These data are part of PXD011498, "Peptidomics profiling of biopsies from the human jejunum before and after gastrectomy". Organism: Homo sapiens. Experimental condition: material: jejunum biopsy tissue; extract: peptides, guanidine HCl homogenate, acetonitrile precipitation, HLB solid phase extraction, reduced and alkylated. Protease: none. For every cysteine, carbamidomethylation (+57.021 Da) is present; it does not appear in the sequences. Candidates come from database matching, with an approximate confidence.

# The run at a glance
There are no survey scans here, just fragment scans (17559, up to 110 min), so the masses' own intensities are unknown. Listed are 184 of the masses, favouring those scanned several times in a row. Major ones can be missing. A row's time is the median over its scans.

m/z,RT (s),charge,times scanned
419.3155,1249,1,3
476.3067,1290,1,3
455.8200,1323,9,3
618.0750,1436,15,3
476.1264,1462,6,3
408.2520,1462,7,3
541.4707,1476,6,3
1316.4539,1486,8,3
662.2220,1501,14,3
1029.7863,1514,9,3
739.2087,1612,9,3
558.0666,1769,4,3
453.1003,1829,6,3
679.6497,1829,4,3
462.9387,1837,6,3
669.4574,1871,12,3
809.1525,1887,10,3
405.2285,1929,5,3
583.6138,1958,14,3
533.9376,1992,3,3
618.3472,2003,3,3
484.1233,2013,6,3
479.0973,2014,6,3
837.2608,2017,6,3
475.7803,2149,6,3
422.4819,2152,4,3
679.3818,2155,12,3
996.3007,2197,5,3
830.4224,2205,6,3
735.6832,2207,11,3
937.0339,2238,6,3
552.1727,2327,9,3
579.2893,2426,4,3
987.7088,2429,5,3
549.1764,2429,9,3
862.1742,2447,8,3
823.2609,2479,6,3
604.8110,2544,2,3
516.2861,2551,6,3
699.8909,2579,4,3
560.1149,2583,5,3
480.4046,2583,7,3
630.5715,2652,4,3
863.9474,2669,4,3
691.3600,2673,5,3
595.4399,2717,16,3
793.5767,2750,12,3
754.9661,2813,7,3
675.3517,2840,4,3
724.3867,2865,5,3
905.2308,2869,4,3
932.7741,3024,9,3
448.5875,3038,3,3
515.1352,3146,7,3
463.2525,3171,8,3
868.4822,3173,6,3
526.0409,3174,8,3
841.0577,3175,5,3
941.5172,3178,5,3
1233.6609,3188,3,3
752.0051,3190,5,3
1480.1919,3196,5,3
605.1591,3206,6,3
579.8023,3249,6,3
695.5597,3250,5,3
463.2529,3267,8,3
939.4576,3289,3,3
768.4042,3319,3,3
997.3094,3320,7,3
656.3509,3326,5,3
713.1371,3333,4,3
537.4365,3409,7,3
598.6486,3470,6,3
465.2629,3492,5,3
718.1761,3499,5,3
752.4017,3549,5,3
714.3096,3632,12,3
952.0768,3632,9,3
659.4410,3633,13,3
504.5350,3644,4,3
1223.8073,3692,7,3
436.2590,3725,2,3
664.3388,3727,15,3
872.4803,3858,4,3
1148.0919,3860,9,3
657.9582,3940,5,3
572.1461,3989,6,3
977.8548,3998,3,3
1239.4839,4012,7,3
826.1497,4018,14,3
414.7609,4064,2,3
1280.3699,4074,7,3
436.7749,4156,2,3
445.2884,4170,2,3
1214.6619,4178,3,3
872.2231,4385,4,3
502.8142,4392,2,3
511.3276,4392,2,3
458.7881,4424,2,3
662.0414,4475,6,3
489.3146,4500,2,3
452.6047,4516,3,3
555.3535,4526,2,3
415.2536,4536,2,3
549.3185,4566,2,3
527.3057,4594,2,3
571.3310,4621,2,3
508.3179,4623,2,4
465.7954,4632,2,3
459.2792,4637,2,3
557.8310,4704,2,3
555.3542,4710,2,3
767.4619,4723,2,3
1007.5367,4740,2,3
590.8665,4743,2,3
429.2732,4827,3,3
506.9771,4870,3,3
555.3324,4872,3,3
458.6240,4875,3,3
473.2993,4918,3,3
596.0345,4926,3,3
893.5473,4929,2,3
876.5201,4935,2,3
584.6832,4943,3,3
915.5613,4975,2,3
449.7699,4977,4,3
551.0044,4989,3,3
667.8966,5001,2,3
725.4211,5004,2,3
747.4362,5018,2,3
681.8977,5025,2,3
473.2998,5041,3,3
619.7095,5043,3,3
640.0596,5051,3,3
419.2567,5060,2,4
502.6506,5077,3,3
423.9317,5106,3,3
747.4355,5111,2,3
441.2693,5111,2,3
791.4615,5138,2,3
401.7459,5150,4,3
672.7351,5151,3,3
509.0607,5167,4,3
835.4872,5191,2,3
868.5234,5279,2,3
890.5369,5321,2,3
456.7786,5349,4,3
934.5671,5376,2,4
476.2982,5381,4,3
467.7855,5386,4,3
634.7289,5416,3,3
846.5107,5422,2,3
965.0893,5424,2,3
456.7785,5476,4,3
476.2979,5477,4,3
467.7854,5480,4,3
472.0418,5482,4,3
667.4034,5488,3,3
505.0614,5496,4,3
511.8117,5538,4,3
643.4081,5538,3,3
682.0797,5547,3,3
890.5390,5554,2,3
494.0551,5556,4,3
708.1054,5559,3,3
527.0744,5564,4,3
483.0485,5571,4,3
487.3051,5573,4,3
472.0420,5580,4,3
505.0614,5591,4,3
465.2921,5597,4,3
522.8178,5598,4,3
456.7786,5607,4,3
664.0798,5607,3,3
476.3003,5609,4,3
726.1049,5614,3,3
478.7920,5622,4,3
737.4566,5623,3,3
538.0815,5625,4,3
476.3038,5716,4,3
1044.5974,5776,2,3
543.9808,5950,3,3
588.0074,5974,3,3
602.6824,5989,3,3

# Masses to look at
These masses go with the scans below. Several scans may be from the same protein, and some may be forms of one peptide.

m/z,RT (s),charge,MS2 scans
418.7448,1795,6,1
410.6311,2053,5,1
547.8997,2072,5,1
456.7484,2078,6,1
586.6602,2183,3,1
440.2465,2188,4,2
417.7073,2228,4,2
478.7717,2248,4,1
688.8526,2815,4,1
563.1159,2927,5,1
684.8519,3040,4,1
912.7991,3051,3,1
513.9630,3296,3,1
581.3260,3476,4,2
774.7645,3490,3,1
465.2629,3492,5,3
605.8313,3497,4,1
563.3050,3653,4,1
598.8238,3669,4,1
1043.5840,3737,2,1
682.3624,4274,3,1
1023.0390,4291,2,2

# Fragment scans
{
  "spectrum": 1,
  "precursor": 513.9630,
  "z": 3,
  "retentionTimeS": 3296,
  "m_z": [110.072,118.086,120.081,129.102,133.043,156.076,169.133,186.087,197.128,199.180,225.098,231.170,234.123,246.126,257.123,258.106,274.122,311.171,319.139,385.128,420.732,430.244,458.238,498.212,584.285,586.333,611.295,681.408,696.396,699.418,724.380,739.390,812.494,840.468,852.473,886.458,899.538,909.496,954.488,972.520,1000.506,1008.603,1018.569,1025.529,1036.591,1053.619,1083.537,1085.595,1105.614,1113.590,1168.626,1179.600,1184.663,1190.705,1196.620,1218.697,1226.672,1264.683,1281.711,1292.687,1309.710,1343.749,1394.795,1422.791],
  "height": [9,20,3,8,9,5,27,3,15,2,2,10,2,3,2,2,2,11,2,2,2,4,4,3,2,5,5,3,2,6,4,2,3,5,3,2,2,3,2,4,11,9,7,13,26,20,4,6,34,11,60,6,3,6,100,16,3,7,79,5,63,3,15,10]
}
Leading candidate: PVNFKLLSHCLLV
Est. probability: 99%
Protein: Hemoglobin subunit alpha (HBA1, P69905) (or a close relative)
Labelled peaks:
mz,ion
110.072,H immonium
118.086,y(1)
120.081,F immonium
133.043,C(cam) immonium
169.133,a(2)
197.128,b(2)
225.098,SH internal
231.170,y(2)
246.126,CL-28 internal
274.122,CL internal
311.171,b(3)
385.128,SHC internal
430.244,a(4)
458.238,b(4)
498.212,LSHC internal
586.333,b(5)
681.408,b(6)-18
699.418,b(6)
812.494,b(7)
899.538,b(8)
1008.603,a(9)
1036.591,b(9)
1168.626,a(10)
1179.600,b(10)-17
1196.620,b(10)
1281.711,a(11)
1292.687,b(11)-17
1309.710,b(11)
1343.749,y(11)
1394.795,a(12)
1422.791,b(12)

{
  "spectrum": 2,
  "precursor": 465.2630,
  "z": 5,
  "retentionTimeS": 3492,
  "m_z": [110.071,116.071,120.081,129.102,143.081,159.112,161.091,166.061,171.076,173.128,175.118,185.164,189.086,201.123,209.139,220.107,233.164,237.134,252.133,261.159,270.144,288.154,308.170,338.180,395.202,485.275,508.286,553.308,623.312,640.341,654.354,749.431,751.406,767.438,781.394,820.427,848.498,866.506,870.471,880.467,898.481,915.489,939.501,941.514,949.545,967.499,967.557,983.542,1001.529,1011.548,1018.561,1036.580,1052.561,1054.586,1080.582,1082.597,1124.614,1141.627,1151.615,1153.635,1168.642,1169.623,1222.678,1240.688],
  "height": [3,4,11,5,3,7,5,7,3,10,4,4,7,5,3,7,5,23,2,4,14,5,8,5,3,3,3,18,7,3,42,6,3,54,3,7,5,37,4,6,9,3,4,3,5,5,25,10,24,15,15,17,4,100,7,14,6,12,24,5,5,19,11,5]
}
Leading candidate: VHASLDKFLASVSTVLTSKYR
Est. probability: 99%
Protein: Hemoglobin subunit alpha (HBA1, P69905) (or a close relative)
Labelled peaks:
mz,ion
110.071,H immonium
120.081,F immonium
161.091,ST-28 internal
171.076,ST-18 internal
173.128,SL-28 internal
175.118,y(1)
189.086,ST internal
201.123,SL internal
209.139,a(2)
233.164,FL-28 internal
237.134,b(2)
261.159,FL internal
270.144,VST-18 internal
288.154,VST internal
308.170,b(3)
338.180,y(2)
395.202,b(4)
508.286,b(5)
553.308,y(4)
623.312,b(6)
654.354,y(5)
749.431,y(6)-18
751.406,b(7)
767.438,y(6)
848.498,y(7)-18
866.506,y(7)
880.467,b(8)-18
898.481,b(8)
949.545,y(8)-18
967.557,y(8)
1036.580,y(9)-18
1054.586,y(9)
1082.597,b(10)
1141.627,a(11)
1151.615,b(11)-18
1169.623,b(11)
1222.678,y(11)-18
1240.688,y(11)

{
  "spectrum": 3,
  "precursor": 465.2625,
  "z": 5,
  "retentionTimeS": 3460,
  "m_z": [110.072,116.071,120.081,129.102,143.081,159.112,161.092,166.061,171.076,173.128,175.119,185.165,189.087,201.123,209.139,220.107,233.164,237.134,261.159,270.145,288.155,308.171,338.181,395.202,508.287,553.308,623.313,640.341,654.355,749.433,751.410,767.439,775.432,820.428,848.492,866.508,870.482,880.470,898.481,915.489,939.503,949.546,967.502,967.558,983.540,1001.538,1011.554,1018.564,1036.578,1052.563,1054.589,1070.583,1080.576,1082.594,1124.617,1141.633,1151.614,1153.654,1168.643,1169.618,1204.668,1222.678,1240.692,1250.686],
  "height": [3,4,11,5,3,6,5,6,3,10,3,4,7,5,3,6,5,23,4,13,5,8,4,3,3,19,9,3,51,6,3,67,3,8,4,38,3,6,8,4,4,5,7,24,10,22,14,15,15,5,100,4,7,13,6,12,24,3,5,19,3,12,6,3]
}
Same precursor as scan 2. The peaks in common include scan 2's y(2), y(4), y(5), y(6), y(7), y(8), y(9) and y(11).
Leading candidate: VHASLDKFLASVSTVLTSKYR
Est. probability: 99%
Protein: Hemoglobin subunit alpha (HBA1, P69905) (or a close relative)
Labelled peaks:
mz,ion
110.072,H immonium
120.081,F immonium
161.092,ST-28 internal
171.076,ST-18 internal
173.128,SL-28 internal
175.119,y(1)
189.087,ST internal
201.123,SL internal
209.139,a(2)
233.164,FL-28 internal
237.134,b(2)
261.159,FL internal
270.145,VST-18 internal
288.155,VST internal
308.171,b(3)
338.181,y(2)
395.202,b(4)
508.287,b(5)
553.308,y(4)
623.313,b(6)
654.355,y(5)
749.433,y(6)-18
751.410,b(7)
767.439,y(6)
848.492,y(7)-18
866.508,y(7)
870.482,a(8)
880.470,b(8)-18
898.481,b(8)
949.546,y(8)-18
967.558,y(8)
1011.554,b(9)
1036.578,y(9)-18
1054.589,y(9)
1082.594,b(10)
1141.633,a(11)
1151.614,b(11)-18
1153.654,y(10)
1169.618,b(11)
1222.678,y(11)-18
1240.692,y(11)
1250.686,b(12)-18

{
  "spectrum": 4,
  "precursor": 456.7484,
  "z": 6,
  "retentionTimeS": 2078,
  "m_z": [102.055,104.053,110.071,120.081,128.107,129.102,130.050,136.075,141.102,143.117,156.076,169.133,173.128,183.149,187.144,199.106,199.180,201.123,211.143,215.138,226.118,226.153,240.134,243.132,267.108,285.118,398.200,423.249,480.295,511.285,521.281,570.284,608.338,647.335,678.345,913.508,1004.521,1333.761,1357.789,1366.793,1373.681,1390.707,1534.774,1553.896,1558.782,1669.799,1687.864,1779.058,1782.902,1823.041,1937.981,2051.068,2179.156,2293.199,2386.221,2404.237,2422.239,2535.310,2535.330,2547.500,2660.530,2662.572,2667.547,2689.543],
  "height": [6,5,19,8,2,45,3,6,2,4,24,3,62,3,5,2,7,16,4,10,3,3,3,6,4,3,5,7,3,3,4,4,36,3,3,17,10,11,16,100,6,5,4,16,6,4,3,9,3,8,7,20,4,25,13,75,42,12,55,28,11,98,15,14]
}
Leading candidate: SLIENKIESHRHELQGQKPLLEH
Est. probability: 99%
Protein: Protein FAM114A2 (FAM114A2, Q9NRY5)
Labelled peaks:
mz,ion
102.055,E immonium
110.071,H immonium
156.076,y(1)
173.128,a(2)
183.149,PL-28 internal
201.123,b(2)
211.143,PL internal
215.138,IE-28 internal
226.153,KP internal
243.132,IE internal
267.108,y(2)-18
285.118,y(2)
398.200,y(3)
511.285,y(4)
608.338,y(5)
1937.981,y(16)
2051.068,y(17)
2179.156,y(18)
2293.199,y(19)
2404.237,y(20)-18
2422.239,y(20)
2535.330,y(21)

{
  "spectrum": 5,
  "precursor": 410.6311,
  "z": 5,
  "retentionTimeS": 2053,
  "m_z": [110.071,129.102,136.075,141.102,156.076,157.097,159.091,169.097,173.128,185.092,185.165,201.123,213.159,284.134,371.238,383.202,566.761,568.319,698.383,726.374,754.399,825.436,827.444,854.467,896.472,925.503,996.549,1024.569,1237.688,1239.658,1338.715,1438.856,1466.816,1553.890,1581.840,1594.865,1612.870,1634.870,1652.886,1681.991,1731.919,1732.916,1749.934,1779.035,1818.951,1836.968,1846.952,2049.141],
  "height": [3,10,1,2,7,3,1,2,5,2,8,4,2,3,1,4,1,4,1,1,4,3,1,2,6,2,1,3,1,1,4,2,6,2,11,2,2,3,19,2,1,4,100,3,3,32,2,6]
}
Leading candidate: VLSPADKTNVKAAWGKVGAH
Est. probability: 99%
Protein: Hemoglobin subunit alpha (HBA1, P69905) (or a close relative)
Labelled peaks:
mz,ion
110.071,H immonium
129.102,VG-28 internal
141.102,PA-28 internal
156.076,y(1)
157.097,VG internal
159.091,W immonium
169.097,PA internal
173.128,LS-28 internal
185.092,SP internal
185.165,a(2)
201.123,LS internal
213.159,b(2)
284.134,y(3)
383.202,y(4)
568.319,y(6)
754.399,y(7)
825.436,y(8)
896.472,y(9)
1024.569,y(10)
1237.688,y(12)
1338.715,y(13)
1466.816,y(14)
1581.840,y(15)
1634.870,y(16)-18
1652.886,y(16)
1731.919,y(17)-18
1732.916,y(17)-17
1749.934,y(17)
1818.951,y(18)-18
1836.968,y(18)

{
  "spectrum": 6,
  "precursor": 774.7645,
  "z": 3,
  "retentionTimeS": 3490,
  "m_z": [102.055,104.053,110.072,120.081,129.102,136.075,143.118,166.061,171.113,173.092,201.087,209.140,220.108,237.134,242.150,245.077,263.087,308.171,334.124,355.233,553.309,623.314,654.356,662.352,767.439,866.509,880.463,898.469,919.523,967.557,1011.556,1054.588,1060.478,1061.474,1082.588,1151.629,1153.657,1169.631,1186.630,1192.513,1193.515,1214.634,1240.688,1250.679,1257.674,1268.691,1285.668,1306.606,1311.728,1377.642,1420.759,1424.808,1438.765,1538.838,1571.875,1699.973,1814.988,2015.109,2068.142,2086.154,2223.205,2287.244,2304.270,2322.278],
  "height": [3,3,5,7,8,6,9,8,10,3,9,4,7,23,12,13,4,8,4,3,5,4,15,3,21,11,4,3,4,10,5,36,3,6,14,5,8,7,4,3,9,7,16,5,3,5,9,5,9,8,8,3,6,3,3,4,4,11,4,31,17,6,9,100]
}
Same neutral mass as scan 3, at another charge and at about the same time. Recurring here: that scan's y(4), y(5), y(6), y(7), y(8), y(9), y(10) and y(11).
Leading candidate: VHASLDKFLASVSTVLTSKYR
Est. probability: 99%
Protein: Hemoglobin subunit alpha (HBA1, P69905) (or a close relative)
Labelled peaks:
mz,ion
110.072,H immonium
120.081,F immonium
136.075,Y immonium
209.140,a(2)
237.134,b(2)
308.171,b(3)
553.309,y(4)
623.314,b(6)
654.356,y(5)
767.439,y(6)
866.509,y(7)
880.463,b(8)-18
898.469,b(8)
967.557,y(8)
1011.556,b(9)
1054.588,y(9)
1082.588,b(10)
1151.629,b(11)-18
1153.657,y(10)
1169.631,b(11)
1240.688,y(11)
1250.679,b(12)-18
1268.691,b(12)
1311.728,y(12)
1424.808,y(13)
1438.765,b(14)-18
1571.875,y(14)
1699.973,y(15)
1814.988,y(16)
2015.109,y(18)
2068.142,y(19)-18
2086.154,y(19)
2223.205,y(20)
2322.278,p
Likely also present: AVALMYRLYMAED (2+), giving b(2) 171.113, b(3) 242.150, y(2) 263.087, y(3) 334.124, b(4) 355.233, y(8) 1060.478

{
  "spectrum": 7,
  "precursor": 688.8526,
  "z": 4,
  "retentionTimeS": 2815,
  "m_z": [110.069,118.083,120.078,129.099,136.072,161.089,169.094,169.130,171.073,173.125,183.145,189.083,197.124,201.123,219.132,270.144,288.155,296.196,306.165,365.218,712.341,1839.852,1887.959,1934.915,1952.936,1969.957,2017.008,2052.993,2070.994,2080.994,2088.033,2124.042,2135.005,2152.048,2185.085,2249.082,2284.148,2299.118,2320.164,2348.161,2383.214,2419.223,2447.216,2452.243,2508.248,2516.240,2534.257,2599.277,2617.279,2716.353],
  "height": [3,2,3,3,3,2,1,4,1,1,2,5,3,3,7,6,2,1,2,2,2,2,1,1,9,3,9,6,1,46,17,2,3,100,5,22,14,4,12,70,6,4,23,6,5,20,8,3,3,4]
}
Leading candidate: [Acetyl]-M[Oxidation]DFSRRSFHRSLSSSLQAPVVSTV
Est. probability: 90%
Protein: Keratin, type I cytoskeletal 20 (KRT20, P35900) (or a close relative)
Labelled peaks:
mz,ion
110.069,H immonium
120.078,F immonium
201.123,y(2)-18
219.132,y(2)
288.155,y(3)-18
296.196,PVV internal
306.165,y(3)
1839.852,b(15)
1934.915,b(16)-18
1952.936,b(16)
2017.008,b(17)-64
2052.993,a(17)
2080.994,b(17)
2088.033,b(18)-64
2124.042,a(18)
2135.005,b(18)-17
2152.048,b(18)
2185.085,b(19)-64
2249.082,b(19)
2284.148,b(20)-64
2320.164,a(20)
2348.161,b(20)
2383.214,b(21)-64
2419.223,a(21)
2447.216,b(21)
2516.240,b(22)-18
2534.257,b(22)
2617.279,b(23)-18

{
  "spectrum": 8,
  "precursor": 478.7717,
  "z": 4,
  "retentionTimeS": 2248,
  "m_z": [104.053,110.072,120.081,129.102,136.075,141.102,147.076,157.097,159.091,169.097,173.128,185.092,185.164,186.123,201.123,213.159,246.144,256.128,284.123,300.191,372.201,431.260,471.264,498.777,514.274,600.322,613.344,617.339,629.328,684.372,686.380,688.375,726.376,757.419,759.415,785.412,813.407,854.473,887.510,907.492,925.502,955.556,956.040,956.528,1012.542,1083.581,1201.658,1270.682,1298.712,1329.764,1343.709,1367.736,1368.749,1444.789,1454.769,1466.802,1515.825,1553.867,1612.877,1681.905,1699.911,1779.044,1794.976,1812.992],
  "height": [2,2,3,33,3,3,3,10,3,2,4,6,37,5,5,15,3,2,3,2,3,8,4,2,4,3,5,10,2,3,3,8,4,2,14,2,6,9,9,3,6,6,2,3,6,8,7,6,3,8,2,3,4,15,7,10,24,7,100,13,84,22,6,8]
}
Relative to scan 5, the neutral mass is about 137.06 Da lighter. Shared peaks include scan 5's b(2). Moved by the same mass: that scan's y(3) to 147.076 (y(2) here), y(4) to 246.144 (y(3) here), y(6) to 431.260 (y(5) here), y(7) to 617.339 (y(6) here), y(8) to 688.375 (y(7) here).
Leading candidate: VLSPADKTNVKAAWGKVGA
Est. probability: 99%
Protein: Hemoglobin subunit alpha (HBA1, P69905) (or a close relative)
Labelled peaks:
mz,ion
129.102,VG-28 internal
141.102,PA-28 internal
147.076,y(2)
157.097,VG internal
159.091,W immonium
169.097,PA internal
173.128,LS-28 internal
185.092,SP internal
185.164,a(2)
186.123,GK internal
201.123,LS internal
213.159,b(2)
246.144,y(3)
256.128,SPA internal
284.123,PAD internal
300.191,b(3)
372.201,WGK internal
431.260,y(5)
617.339,y(6)
688.375,y(7)
759.415,y(8)
887.510,y(9)
956.528,p^2
1201.658,y(12)
1329.764,y(13)
1444.789,y(14)
1515.825,y(15)
1612.877,y(16)
1681.905,y(17)-18
1699.911,y(17)
1794.976,y(18)-18
1812.992,y(18)

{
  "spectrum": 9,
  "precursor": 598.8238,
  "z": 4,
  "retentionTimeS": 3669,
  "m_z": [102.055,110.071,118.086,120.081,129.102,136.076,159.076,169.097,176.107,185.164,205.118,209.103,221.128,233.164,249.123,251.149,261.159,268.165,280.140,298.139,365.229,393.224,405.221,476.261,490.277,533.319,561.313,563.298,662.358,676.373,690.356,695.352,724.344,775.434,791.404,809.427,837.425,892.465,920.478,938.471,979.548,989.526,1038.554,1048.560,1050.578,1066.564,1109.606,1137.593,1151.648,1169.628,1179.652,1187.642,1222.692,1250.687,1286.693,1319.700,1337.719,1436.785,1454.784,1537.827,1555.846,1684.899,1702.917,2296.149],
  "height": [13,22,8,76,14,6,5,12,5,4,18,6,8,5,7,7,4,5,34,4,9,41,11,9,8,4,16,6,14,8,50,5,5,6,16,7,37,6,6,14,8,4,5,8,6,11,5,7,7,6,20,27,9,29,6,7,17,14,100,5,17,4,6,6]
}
Leading candidate: AAHLPAEFTPAVHASLDKFLASV
Est. probability: 99%
Protein: Hemoglobin subunit alpha (HBA1, P69905) (or a close relative)
Labelled peaks:
mz,ion
102.055,E immonium
110.071,H immonium
118.086,y(1)
120.081,F immonium
159.076,AS internal
169.097,PA internal
205.118,y(2)
209.103,AH internal
221.128,FT-28 internal
233.164,FL-28 internal
249.123,FT internal
251.149,HL internal
261.159,FL internal
268.165,PAV internal
280.140,b(3)
298.139,PAE internal
365.229,a(4)
393.224,b(4)
405.221,PAVH internal
476.261,PAVHA internal
490.277,b(5)
533.319,a(6)
561.313,b(6)
563.298,y(21)^4
662.358,a(7)
690.356,b(7)
809.427,a(8)
837.425,b(8)
938.471,b(9)
979.548,y(9)
1048.560,y(20)-17^2
1050.578,y(10)
1169.628,y(11)-18
1187.642,y(11)
1436.785,y(14)-18
1537.827,y(15)-18
1555.846,y(15)
1684.899,y(16)-18
1702.917,y(16)

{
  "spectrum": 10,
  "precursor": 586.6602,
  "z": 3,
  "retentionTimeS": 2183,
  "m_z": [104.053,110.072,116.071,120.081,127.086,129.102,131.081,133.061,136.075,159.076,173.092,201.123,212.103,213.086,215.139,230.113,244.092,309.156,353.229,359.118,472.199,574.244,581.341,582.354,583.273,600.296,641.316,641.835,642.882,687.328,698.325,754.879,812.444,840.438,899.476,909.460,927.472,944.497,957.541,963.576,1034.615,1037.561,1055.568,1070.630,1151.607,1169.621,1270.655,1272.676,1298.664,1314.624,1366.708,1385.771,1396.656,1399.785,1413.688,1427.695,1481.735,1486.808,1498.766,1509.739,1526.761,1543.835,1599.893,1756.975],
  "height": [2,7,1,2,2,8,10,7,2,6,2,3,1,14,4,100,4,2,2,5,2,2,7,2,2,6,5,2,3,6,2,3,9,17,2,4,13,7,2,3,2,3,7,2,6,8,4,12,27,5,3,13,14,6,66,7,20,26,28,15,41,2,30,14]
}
Leading candidate: SALSDLHAHKLRVDPV
Est. probability: 90%
Protein: Hemoglobin subunit alpha (HBA1, P69905) (or a close relative)
Labelled peaks:
mz,ion
110.072,H immonium
131.081,a(2)
159.076,b(2)
215.139,y(2)
642.882,y(11)^2
812.444,b(15)-17^2
963.576,y(8)
1034.615,y(9)
1399.785,y(12)
1486.808,y(13)
1543.835,b(14)
1599.893,y(14)
Likely also present: VPRIDCVSKNEDIPN (3+), giving y(1) 133.061, y(2) 230.113, b(3) 353.229, b(5) 581.341, b(7) 840.438, b(8) 927.472, b(9) 1055.568, b(12) 1413.688, b(13) 1526.761

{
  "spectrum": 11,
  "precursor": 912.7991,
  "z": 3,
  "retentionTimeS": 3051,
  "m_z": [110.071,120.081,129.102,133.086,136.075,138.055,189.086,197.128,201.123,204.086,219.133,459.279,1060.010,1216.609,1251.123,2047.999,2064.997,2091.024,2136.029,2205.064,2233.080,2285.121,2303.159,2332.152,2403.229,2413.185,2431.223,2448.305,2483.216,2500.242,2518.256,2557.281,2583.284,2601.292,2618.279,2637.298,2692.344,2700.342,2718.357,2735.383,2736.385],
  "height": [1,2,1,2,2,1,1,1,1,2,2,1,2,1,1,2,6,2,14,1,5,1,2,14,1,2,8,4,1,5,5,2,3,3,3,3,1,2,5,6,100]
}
Relative to scan 7, the neutral mass is about 16.01 Da lighter. The peaks in common include scan 7's y(2). Shifted by that mass: that scan's b(17) to 2064.997, b(18) to 2136.029, b(19) to 2233.080, b(20) to 2332.152, b(21) to 2431.223.
Leading candidate: [Acetyl]-MDFSRRSFHRSLSSSLQAPVVSTV
Est. probability: 90%
Protein: Keratin, type I cytoskeletal 20 (KRT20, P35900) (or a close relative)
Labelled peaks:
mz,ion
110.071,H immonium
120.081,F immonium
201.123,y(2)-18
219.133,y(2)
1060.010,b(18)-17^2
1251.123,b(22)-17^2
2064.997,b(17)
2136.029,b(18)
2233.080,b(19)
2332.152,b(20)
2403.229,a(21)
2431.223,b(21)
2448.305,y(22)
2500.242,b(22)-18
2518.256,b(22)
2601.292,b(23)-18
2736.385,p

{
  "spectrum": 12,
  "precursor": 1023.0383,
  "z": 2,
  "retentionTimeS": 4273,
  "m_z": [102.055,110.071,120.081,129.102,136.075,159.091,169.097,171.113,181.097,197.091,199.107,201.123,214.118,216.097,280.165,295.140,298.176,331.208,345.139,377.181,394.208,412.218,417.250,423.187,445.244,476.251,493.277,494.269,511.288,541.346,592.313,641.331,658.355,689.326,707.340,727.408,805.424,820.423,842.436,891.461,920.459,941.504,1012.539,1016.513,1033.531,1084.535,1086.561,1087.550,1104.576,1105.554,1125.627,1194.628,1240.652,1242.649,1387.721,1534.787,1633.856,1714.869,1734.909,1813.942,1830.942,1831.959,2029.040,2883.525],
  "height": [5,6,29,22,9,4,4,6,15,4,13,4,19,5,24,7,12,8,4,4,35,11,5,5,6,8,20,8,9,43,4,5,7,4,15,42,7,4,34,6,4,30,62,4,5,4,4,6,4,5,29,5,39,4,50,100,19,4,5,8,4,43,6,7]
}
Leading candidate: VNPTVFFDIAVDGEPLGRV
Est. probability: 99%
Protein: Peptidyl-prolyl cis-trans isomerase A (PPIA, P62937)
Labelled peaks:
mz,ion
102.055,E immonium
120.081,F immonium
171.113,AV internal
181.097,PT-18 internal
197.091,b(2)-17
199.107,PT internal
201.123,TV internal
214.118,b(2)
280.165,PTV-18 internal
298.176,PTV internal
331.208,y(3)
394.208,b(4)-18
412.218,b(4)
445.244,PTVF internal
493.277,b(5)-18
511.288,b(5)
541.346,y(5)
592.313,PTVFF internal
641.331,b(6)-17
658.355,b(6)
707.340,PTVFFD internal
727.408,y(7)
805.424,b(7)
842.436,y(8)
941.504,y(9)
1012.539,y(10)
1016.513,b(9)-17
1033.531,b(9)
1086.561,b(10)-18
1087.550,b(10)-17
1104.576,b(10)
1125.627,y(11)
1240.652,y(12)
1387.721,y(13)
1534.787,y(14)
1633.856,y(15)
1714.869,b(16)
1734.909,y(16)
1813.942,y(17)-18
1831.959,y(17)

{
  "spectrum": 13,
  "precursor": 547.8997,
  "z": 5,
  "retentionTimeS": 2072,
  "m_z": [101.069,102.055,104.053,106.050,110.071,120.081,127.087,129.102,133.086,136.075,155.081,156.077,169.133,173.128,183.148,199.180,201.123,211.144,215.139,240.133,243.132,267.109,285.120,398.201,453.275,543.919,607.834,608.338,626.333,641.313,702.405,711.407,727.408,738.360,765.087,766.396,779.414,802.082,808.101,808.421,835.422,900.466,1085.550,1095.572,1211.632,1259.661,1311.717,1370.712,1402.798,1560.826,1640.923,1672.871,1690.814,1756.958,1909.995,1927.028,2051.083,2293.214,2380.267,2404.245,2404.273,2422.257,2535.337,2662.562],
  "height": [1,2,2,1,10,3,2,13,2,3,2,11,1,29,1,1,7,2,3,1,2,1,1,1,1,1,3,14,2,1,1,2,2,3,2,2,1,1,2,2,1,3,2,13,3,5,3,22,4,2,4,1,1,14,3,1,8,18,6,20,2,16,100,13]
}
Same neutral mass as scan 4, at another charge and at about the same time. Shared peaks include that scan's y(1), y(2), y(3), y(5), y(17), y(19), y(20) and y(21).
Leading candidate: SLIENKIESHRHELQGQKPLLEH
Est. probability: 90%
Protein: Protein FAM114A2 (FAM114A2, Q9NRY5)
Labelled peaks:
mz,ion
102.055,E immonium
110.071,H immonium
156.077,y(1)
173.128,a(2)
183.148,PL-28 internal
201.123,b(2)
211.144,PL internal
215.139,IE-28 internal
243.132,IE internal
267.109,y(2)-18
285.120,y(2)
398.201,y(3)
608.338,y(5)
1211.632,y(20)^2
1259.661,y(21)-17^2
2051.083,y(17)
2293.214,y(19)
2404.245,y(20)-18
2422.257,y(20)
2535.337,y(21)

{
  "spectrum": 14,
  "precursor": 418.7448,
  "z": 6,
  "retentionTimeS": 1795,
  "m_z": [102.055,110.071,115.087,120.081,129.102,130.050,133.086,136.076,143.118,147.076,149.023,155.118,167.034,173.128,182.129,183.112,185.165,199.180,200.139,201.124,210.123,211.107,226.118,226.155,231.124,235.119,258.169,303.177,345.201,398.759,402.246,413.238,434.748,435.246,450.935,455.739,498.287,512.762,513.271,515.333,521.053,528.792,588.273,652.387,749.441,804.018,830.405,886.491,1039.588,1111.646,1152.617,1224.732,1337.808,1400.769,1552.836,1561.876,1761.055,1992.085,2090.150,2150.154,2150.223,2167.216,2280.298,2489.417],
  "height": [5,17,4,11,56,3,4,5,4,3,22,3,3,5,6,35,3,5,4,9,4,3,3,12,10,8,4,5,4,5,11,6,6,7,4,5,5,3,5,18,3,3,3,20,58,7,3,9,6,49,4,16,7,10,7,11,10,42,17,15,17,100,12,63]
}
Leading candidate: QVLSTRNENKLLPKHPHLVRQ
Est. probability: 99%
Protein: Desmoglein-2 (DSG2, Q14126)
Labelled peaks:
mz,ion
102.055,E immonium
110.071,H immonium
130.050,y(1)-17
147.076,y(1)
173.128,LS-28 internal
183.112,LS-18 internal
200.139,a(2)
201.124,LS internal
210.123,b(2)-18
211.107,b(2)-17
226.155,PK internal
235.119,HP internal
258.169,y(4)^2
303.177,y(2)
402.246,y(3)
455.739,b(8)-18^2
512.762,b(9)-18^2
515.333,y(4)
652.387,y(5)
749.441,y(6)
886.491,y(7)
1111.646,y(9)
1152.617,b(10)-18
1224.732,y(10)
1337.808,y(11)
2167.216,y(18)
2280.298,y(19)

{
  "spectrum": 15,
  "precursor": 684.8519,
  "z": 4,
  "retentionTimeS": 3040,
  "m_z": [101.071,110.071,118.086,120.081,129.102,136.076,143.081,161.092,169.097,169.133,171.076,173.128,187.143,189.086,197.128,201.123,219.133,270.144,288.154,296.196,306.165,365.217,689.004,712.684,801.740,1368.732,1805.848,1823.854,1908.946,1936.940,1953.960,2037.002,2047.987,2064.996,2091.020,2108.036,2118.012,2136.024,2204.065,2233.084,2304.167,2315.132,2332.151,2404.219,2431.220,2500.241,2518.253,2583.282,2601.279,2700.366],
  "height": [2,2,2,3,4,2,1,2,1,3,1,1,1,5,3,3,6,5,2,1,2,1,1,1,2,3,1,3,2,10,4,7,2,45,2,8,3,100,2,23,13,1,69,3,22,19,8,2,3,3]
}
Same neutral mass as scan 11, in a different charge state and at about the same time. Recurring here: scan 11's b(17), b(18), b(19), b(20), b(21), b(22) and y(2).
Leading candidate: [Acetyl]-MDFSRRSFHRSLSSSLQAPVVSTV
Est. probability: 90%
Protein: Keratin, type I cytoskeletal 20 (KRT20, P35900) (or a close relative)
Labelled peaks:
mz,ion
101.071,Q immonium
110.071,H immonium
118.086,y(1)
120.081,F immonium
161.092,ST-28 internal
169.097,AP internal
169.133,PV-28 internal
171.076,ST-18 internal
189.086,ST internal
197.128,PV internal
201.123,y(2)-18
219.133,y(2)
288.154,y(3)-18
296.196,PVV internal
306.165,y(3)
689.004,b(17)^3
712.684,b(18)^3
1805.848,b(15)-18
1823.854,b(15)
1908.946,a(16)
1936.940,b(16)
2037.002,a(17)
2047.987,b(17)-17
2064.996,b(17)
2108.036,a(18)
2118.012,b(18)-18
2136.024,b(18)
2233.084,b(19)
2304.167,a(20)
2315.132,b(20)-17
2332.151,b(20)
2431.220,b(21)
2500.241,b(22)-18
2518.253,b(22)
2601.279,b(23)-18

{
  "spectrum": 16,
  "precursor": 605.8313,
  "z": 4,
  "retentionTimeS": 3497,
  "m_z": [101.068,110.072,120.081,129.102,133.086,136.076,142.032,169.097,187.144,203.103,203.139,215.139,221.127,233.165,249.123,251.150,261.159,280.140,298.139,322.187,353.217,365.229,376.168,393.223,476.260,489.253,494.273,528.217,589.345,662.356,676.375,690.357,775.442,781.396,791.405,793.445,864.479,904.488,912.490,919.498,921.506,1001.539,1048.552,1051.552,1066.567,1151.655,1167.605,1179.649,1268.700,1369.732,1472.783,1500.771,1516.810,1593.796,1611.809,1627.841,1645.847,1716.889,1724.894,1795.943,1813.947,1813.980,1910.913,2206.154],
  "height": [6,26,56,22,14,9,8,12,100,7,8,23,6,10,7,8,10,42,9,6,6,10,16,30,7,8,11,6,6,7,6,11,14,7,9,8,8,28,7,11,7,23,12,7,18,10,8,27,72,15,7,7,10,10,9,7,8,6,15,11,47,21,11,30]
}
Leading candidate: TLAAHLPAEFTPAVHASLDKFLA
Est. probability: 99%
Protein: Hemoglobin subunit alpha (HBA1, P69905) (or a close relative)
Labelled peaks:
mz,ion
110.072,H immonium
120.081,F immonium
169.097,PA internal
187.144,a(2)
203.139,y(2)
215.139,b(2)
221.127,FT-28 internal
233.165,FL-28 internal
249.123,FT internal
251.150,HL internal
261.159,FL internal
280.140,AAH internal
298.139,PAE internal
322.187,AHL internal
393.223,LAAH internal
476.260,b(5)-18
494.273,b(5)
589.345,b(6)-18
676.375,y(13)-18^2
775.442,b(8)
793.445,y(7)
864.479,y(8)
904.488,b(9)
1001.539,y(9)
1051.552,b(10)
1268.700,y(12)
1369.732,y(13)
1516.810,y(14)
1627.841,b(16)
1645.847,y(15)
1716.889,y(16)
1795.943,y(17)-18
1813.947,y(17)
2206.154,y(21)

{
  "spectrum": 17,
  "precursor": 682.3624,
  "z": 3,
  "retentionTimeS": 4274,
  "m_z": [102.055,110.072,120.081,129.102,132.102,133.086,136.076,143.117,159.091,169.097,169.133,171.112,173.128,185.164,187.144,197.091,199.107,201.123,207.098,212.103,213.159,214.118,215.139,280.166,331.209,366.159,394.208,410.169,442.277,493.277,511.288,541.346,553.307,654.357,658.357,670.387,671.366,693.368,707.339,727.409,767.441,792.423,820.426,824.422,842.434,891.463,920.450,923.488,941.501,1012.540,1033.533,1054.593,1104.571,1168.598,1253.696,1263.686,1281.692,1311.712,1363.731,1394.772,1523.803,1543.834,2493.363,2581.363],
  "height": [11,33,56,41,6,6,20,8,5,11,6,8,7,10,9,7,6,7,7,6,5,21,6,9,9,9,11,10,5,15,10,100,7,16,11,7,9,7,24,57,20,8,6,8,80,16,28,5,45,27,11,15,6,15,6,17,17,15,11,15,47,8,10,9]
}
The same neutral mass as scan 12, in a different charge state and at about the same time. Shared peaks include that scan's b(9), b(10), y(3), y(5), y(7), y(8), y(9) and y(10).
Leading candidate: VNPTVFFDIAVDGEPLGRV
Est. probability: 99%
Protein: Peptidyl-prolyl cis-trans isomerase A (PPIA, P62937)
Labelled peaks:
mz,ion
102.055,E immonium
120.081,F immonium
143.117,AV-28 internal
171.112,AV internal
173.128,TV-28 internal
197.091,b(2)-17
199.107,PT internal
201.123,TV internal
212.103,NP internal
214.118,b(2)
331.209,y(3)
394.208,b(4)-18
410.169,FFD internal
493.277,b(5)-18
511.288,b(5)
541.346,y(5)
658.357,b(6)
670.387,y(6)
707.339,PTVFFD internal
727.409,y(7)
824.422,y(8)-18
842.434,y(8)
920.450,b(8)
923.488,y(9)-18
941.501,y(9)
1012.540,y(10)
1033.533,b(9)
1104.571,b(10)

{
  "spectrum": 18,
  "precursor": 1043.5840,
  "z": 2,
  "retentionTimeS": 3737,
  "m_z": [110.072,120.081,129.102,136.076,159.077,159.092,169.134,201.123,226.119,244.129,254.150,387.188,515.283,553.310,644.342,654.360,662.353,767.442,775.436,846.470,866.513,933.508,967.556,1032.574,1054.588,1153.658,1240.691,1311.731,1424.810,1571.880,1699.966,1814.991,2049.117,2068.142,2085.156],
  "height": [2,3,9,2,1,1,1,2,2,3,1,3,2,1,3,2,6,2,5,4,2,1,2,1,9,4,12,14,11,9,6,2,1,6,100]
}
Against scan 6, this peptide measures about 236.12 Da lighter. The peaks in common include that scan's y(9), y(10), y(11), y(12), y(13), y(14), y(15) and y(16). Moved by the same mass: that scan's b(6) to 387.188 (b(4) here), b(8) to 662.353 (b(6) here), b(9) to 775.436 (b(7) here), b(10) to 846.470 (b(8) here), b(11) to 933.508 (b(9) here).
Leading candidate: ASLDKFLASVSTVLTSKYR
Est. probability: 99%
Protein: Hemoglobin subunit alpha (HBA1, P69905) (or a close relative)
Labelled peaks:
mz,ion
120.081,F immonium
136.076,Y immonium
159.077,b(2)
201.123,SL internal
244.129,DK internal
254.150,b(3)-18
387.188,b(4)
515.283,b(5)
553.310,y(4)
644.342,b(6)-18
654.360,y(5)
662.353,b(6)
767.442,y(6)
775.436,b(7)
846.470,b(8)
866.513,y(7)
933.508,b(9)
967.556,y(8)
1032.574,b(10)
1054.588,y(9)
1153.658,y(10)
1240.691,y(11)
1311.731,y(12)
1424.810,y(13)
1571.880,y(14)
1699.966,y(15)
1814.991,y(16)

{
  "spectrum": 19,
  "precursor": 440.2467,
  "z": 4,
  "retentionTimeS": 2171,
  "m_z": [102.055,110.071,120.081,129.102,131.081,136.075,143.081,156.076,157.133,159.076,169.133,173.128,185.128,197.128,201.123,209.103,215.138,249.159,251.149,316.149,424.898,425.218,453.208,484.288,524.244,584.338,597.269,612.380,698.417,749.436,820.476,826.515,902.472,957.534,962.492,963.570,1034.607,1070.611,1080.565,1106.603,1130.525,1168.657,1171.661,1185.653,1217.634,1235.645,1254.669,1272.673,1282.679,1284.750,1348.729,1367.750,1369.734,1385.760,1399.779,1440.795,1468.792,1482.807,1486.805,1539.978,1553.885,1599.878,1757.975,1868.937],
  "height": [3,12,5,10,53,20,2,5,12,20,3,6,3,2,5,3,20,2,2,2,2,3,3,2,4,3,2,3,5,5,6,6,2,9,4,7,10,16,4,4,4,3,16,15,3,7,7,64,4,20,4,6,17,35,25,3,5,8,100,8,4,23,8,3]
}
Same neutral mass as scan 10, in a different charge state and at about the same time. The peaks in common include scan 10's b(2), y(2), y(8), y(9), y(12), y(13) and y(14).
Leading candidate: SALSDLHAHKLRVDPV
Est. probability: 99%
Protein: Hemoglobin subunit alpha (HBA1, P69905) (or a close relative)
Labelled peaks:
mz,ion
110.071,H immonium
131.081,a(2)
157.133,AL-28 internal
159.076,b(2)
173.128,LS-28 internal
185.128,AL internal
197.128,y(2)-18
201.123,LS internal
209.103,HA internal
215.138,y(2)
251.149,LH internal
316.149,LSD internal
453.208,SDLH internal
484.288,LRVD internal
698.417,y(6)
826.515,y(7)
963.570,y(8)
1034.607,y(9)
1171.661,y(10)
1284.750,y(11)
1399.779,y(12)
1468.792,y(13)-18
1486.805,y(13)
1599.878,y(14)

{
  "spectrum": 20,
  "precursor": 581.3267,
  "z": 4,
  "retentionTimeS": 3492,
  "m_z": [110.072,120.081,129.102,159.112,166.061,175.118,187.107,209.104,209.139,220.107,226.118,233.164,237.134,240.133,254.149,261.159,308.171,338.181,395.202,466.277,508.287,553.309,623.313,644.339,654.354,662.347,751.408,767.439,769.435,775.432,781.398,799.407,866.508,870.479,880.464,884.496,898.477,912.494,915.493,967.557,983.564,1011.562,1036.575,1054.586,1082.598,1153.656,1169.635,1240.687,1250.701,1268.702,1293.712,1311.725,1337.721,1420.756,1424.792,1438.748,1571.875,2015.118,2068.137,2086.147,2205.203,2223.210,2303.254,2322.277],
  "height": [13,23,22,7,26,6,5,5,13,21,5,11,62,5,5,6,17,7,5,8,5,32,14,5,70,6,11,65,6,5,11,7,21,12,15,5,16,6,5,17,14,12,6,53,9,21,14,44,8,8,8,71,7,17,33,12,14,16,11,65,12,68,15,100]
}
The same neutral mass as scan 2, in a different charge state and at about the same time. The peaks in common include scan 2's y(2), y(4), y(5), y(6), y(7), y(8), y(9) and y(11).
Leading candidate: VHASLDKFLASVSTVLTSKYR
Est. probability: 99%
Protein: Hemoglobin subunit alpha (HBA1, P69905) (or a close relative)
Labelled peaks:
mz,ion
110.072,H immonium
120.081,F immonium
159.112,SV-28 internal
175.118,y(1)
187.107,SV internal
209.104,HA internal
209.139,a(2)
233.164,FL-28 internal
237.134,b(2)
261.159,FL internal
308.171,b(3)
338.181,y(2)
395.202,b(4)
466.277,y(3)
508.287,b(5)
553.309,y(4)
623.313,b(6)
654.354,y(5)
751.408,b(7)
767.439,y(6)
866.508,y(7)
870.479,a(8)
880.464,b(8)-18
898.477,b(8)
967.557,y(8)
983.564,a(9)
1011.562,b(9)
1036.575,y(9)-18
1054.586,y(9)
1082.598,b(10)
1153.656,y(10)
1169.635,b(11)
1240.687,y(11)
1268.702,b(12)
1293.712,y(12)-18
1311.725,y(12)
1337.721,b(13)-18
1571.875,y(14)
2015.118,y(18)
2068.137,y(19)-18
2086.147,y(19)
2205.203,y(20)-18
2223.210,y(20)
2322.277,p

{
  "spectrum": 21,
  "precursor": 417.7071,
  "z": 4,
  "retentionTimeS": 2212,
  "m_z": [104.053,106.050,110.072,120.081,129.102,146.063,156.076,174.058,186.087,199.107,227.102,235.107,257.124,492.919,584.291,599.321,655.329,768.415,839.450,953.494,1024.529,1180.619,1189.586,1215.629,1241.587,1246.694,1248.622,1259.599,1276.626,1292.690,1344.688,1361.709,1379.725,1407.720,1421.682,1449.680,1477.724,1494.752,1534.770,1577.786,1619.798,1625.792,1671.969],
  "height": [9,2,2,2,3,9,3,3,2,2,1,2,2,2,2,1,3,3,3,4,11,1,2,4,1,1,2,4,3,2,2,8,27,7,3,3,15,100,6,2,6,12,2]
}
Leading candidate: [Acetyl]-MDFSRRSFHRSLS
Est. probability: 90%
Protein: Keratin, type I cytoskeletal 20 (KRT20, P35900) (or a close relative)
Labelled peaks:
mz,ion
104.053,M immonium
106.050,y(1)
110.072,H immonium
120.081,F immonium
146.063,a(1)
174.058,b(1)
235.107,FS internal
599.321,y(5)
1215.629,y(10)-17
1361.709,y(11)-18
1379.725,y(11)
1421.682,a(11)
1449.680,b(11)
1477.724,y(12)-17
1494.752,y(12)

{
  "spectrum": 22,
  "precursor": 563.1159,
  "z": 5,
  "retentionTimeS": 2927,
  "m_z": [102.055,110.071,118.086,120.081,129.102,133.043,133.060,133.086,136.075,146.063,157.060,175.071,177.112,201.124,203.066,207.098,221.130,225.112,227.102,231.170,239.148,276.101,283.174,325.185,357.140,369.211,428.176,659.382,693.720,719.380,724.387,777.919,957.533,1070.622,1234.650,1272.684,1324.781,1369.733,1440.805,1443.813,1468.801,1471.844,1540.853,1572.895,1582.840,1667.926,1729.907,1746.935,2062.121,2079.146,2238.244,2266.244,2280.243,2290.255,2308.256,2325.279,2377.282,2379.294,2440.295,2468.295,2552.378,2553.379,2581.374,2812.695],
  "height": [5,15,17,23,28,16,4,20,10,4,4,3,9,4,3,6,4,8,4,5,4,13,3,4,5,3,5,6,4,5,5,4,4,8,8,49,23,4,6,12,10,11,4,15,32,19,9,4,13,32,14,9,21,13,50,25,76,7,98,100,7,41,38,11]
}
Against scan 1, the neutral mass is about 1271.68 Da heavier. Shared peaks include that scan's y(1) and y(2). Moved by the same mass: that scan's b(2) to 1468.801 (b(13) here), b(3) to 1582.840 (b(14) here), b(4) to 1729.907 (b(15) here), b(9) to 2308.256 (b(20) here), b(10) to 2468.295 (b(21) here).
Leading candidate: SDLHAHKLRVDPVNFKLLSHCLLV
Est. probability: 90%
Protein: Hemoglobin subunit alpha (HBA1, P69905) (or a close relative)
Labelled peaks:
mz,ion
110.071,H immonium
118.086,y(1)
120.081,F immonium
133.043,C(cam) immonium
175.071,a(2)
203.066,b(2)
231.170,y(2)
1234.650,b(21)^2
1272.684,b(11)
1369.733,b(12)
1440.805,a(13)
1468.801,b(13)
1582.840,b(14)
1729.907,b(15)
2290.255,b(20)-18
2308.256,b(20)
2440.295,a(21)
2468.295,b(21)
2553.379,a(22)
2581.374,b(22)

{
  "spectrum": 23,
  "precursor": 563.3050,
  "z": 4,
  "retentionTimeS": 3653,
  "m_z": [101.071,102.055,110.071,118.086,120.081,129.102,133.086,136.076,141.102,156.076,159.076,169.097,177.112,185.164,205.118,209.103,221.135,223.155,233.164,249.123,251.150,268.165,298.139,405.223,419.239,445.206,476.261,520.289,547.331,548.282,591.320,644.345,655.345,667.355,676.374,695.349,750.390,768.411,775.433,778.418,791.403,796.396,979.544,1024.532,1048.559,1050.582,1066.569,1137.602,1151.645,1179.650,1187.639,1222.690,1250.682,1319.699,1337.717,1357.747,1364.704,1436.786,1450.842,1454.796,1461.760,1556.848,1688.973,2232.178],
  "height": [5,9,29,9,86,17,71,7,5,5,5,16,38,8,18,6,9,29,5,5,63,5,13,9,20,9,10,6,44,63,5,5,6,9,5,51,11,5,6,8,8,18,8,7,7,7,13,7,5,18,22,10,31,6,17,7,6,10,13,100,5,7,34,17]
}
Relative to scan 9, the neutral mass is about 142.08 Da lighter. Shared peaks include scan 9's y(1), y(2), y(9), y(10) and y(11). Moved by the same mass: scan 9's b(4) to 251.150 (b(2) here), b(6) to 419.239 (b(4) here), b(7) to 548.282 (b(5) here), b(8) to 695.349 (b(6) here), b(9) to 796.396 (b(7) here).
Leading candidate: HLPAEFTPAVHASLDKFLASV
Est. probability: 99%
Protein: Hemoglobin subunit alpha (HBA1, P69905) (or a close relative)
Labelled peaks:
mz,ion
102.055,E immonium
110.071,H immonium
118.086,y(1)
120.081,F immonium
141.102,PA-28 internal
159.076,AS internal
169.097,PA internal
205.118,y(2)
209.103,HA internal
223.155,a(2)
249.123,FT internal
251.150,b(2)
268.165,PAV internal
298.139,PAE internal
405.223,PAVH internal
419.239,b(4)
445.206,PAEF internal
476.261,PAVHA internal
520.289,a(5)
548.282,b(5)
667.355,y(19)^3
695.349,b(6)
778.418,y(15)^2
796.396,b(7)
979.544,y(9)
1048.559,y(20)-17^2
1050.582,y(10)
1187.639,y(11)
1357.747,y(13)
1436.786,y(14)-18
1454.796,y(14)

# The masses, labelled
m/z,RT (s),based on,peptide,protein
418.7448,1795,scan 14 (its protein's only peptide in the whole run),QVLSTRNENKLLPKHPHLVRQ,DSG2 (rests on one peptide)
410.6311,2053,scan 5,VLSPADKTNVKAAWGKVGAH,HBA1 (or a close relative)
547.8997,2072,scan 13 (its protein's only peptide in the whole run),SLIENKIESHRHELQGQKPLLEH,FAM114A2 (rests on one peptide)
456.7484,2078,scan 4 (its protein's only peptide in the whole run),SLIENKIESHRHELQGQKPLLEH,FAM114A2 (rests on one peptide)
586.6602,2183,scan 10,SALSDLHAHKLRVDPV,HBA1 (or a close relative)
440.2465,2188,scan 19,SALSDLHAHKLRVDPV,HBA1 (or a close relative)
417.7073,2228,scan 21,[Acetyl]-MDFSRRSFHRSLS,KRT20 (or a close relative)
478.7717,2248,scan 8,VLSPADKTNVKAAWGKVGA,HBA1 (or a close relative)
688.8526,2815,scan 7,[Acetyl]-M[Oxidation]DFSRRSFHRSLSSSLQAPVVSTV,KRT20 (or a close relative)
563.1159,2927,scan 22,SDLHAHKLRVDPVNFKLLSHCLLV,HBA1 (or a close relative)
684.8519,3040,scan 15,[Acetyl]-MDFSRRSFHRSLSSSLQAPVVSTV,KRT20 (or a close relative)
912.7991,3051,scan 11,[Acetyl]-MDFSRRSFHRSLSSSLQAPVVSTV,KRT20 (or a close relative)
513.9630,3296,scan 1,PVNFKLLSHCLLV,HBA1 (or a close relative)
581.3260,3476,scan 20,VHASLDKFLASVSTVLTSKYR,HBA1 (or a close relative)
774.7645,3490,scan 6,VHASLDKFLASVSTVLTSKYR,HBA1 (or a close relative)
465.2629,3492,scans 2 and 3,VHASLDKFLASVSTVLTSKYR,HBA1 (or a close relative)
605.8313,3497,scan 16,TLAAHLPAEFTPAVHASLDKFLA,HBA1 (or a close relative)
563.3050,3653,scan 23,HLPAEFTPAVHASLDKFLASV,HBA1 (or a close relative)
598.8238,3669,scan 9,AAHLPAEFTPAVHASLDKFLASV,HBA1 (or a close relative)
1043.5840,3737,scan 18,ASLDKFLASVSTVLTSKYR,HBA1 (or a close relative)
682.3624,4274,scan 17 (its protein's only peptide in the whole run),VNPTVFFDIAVDGEPLGRV,PPIA (rests on one peptide)
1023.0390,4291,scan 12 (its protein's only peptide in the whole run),VNPTVFFDIAVDGEPLGRV,PPIA (rests on one peptide)

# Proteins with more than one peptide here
- Scans 1, 2, 3, 5, 6, 8, 9, 10, 16, 18, 19, 20, 22 and 23: 10 peptides of Hemoglobin subunit alpha (HBA1, P69905). These scans cover residues 2-21 and 82-142 of its 142 residues. 1 of the peptides could also come from a close relative.
- Scans 7, 11, 15 and 21: 2 peptides of Keratin, type I cytoskeletal 20 (KRT20, P35900). These scans cover residues 1-24 of its 424 residues.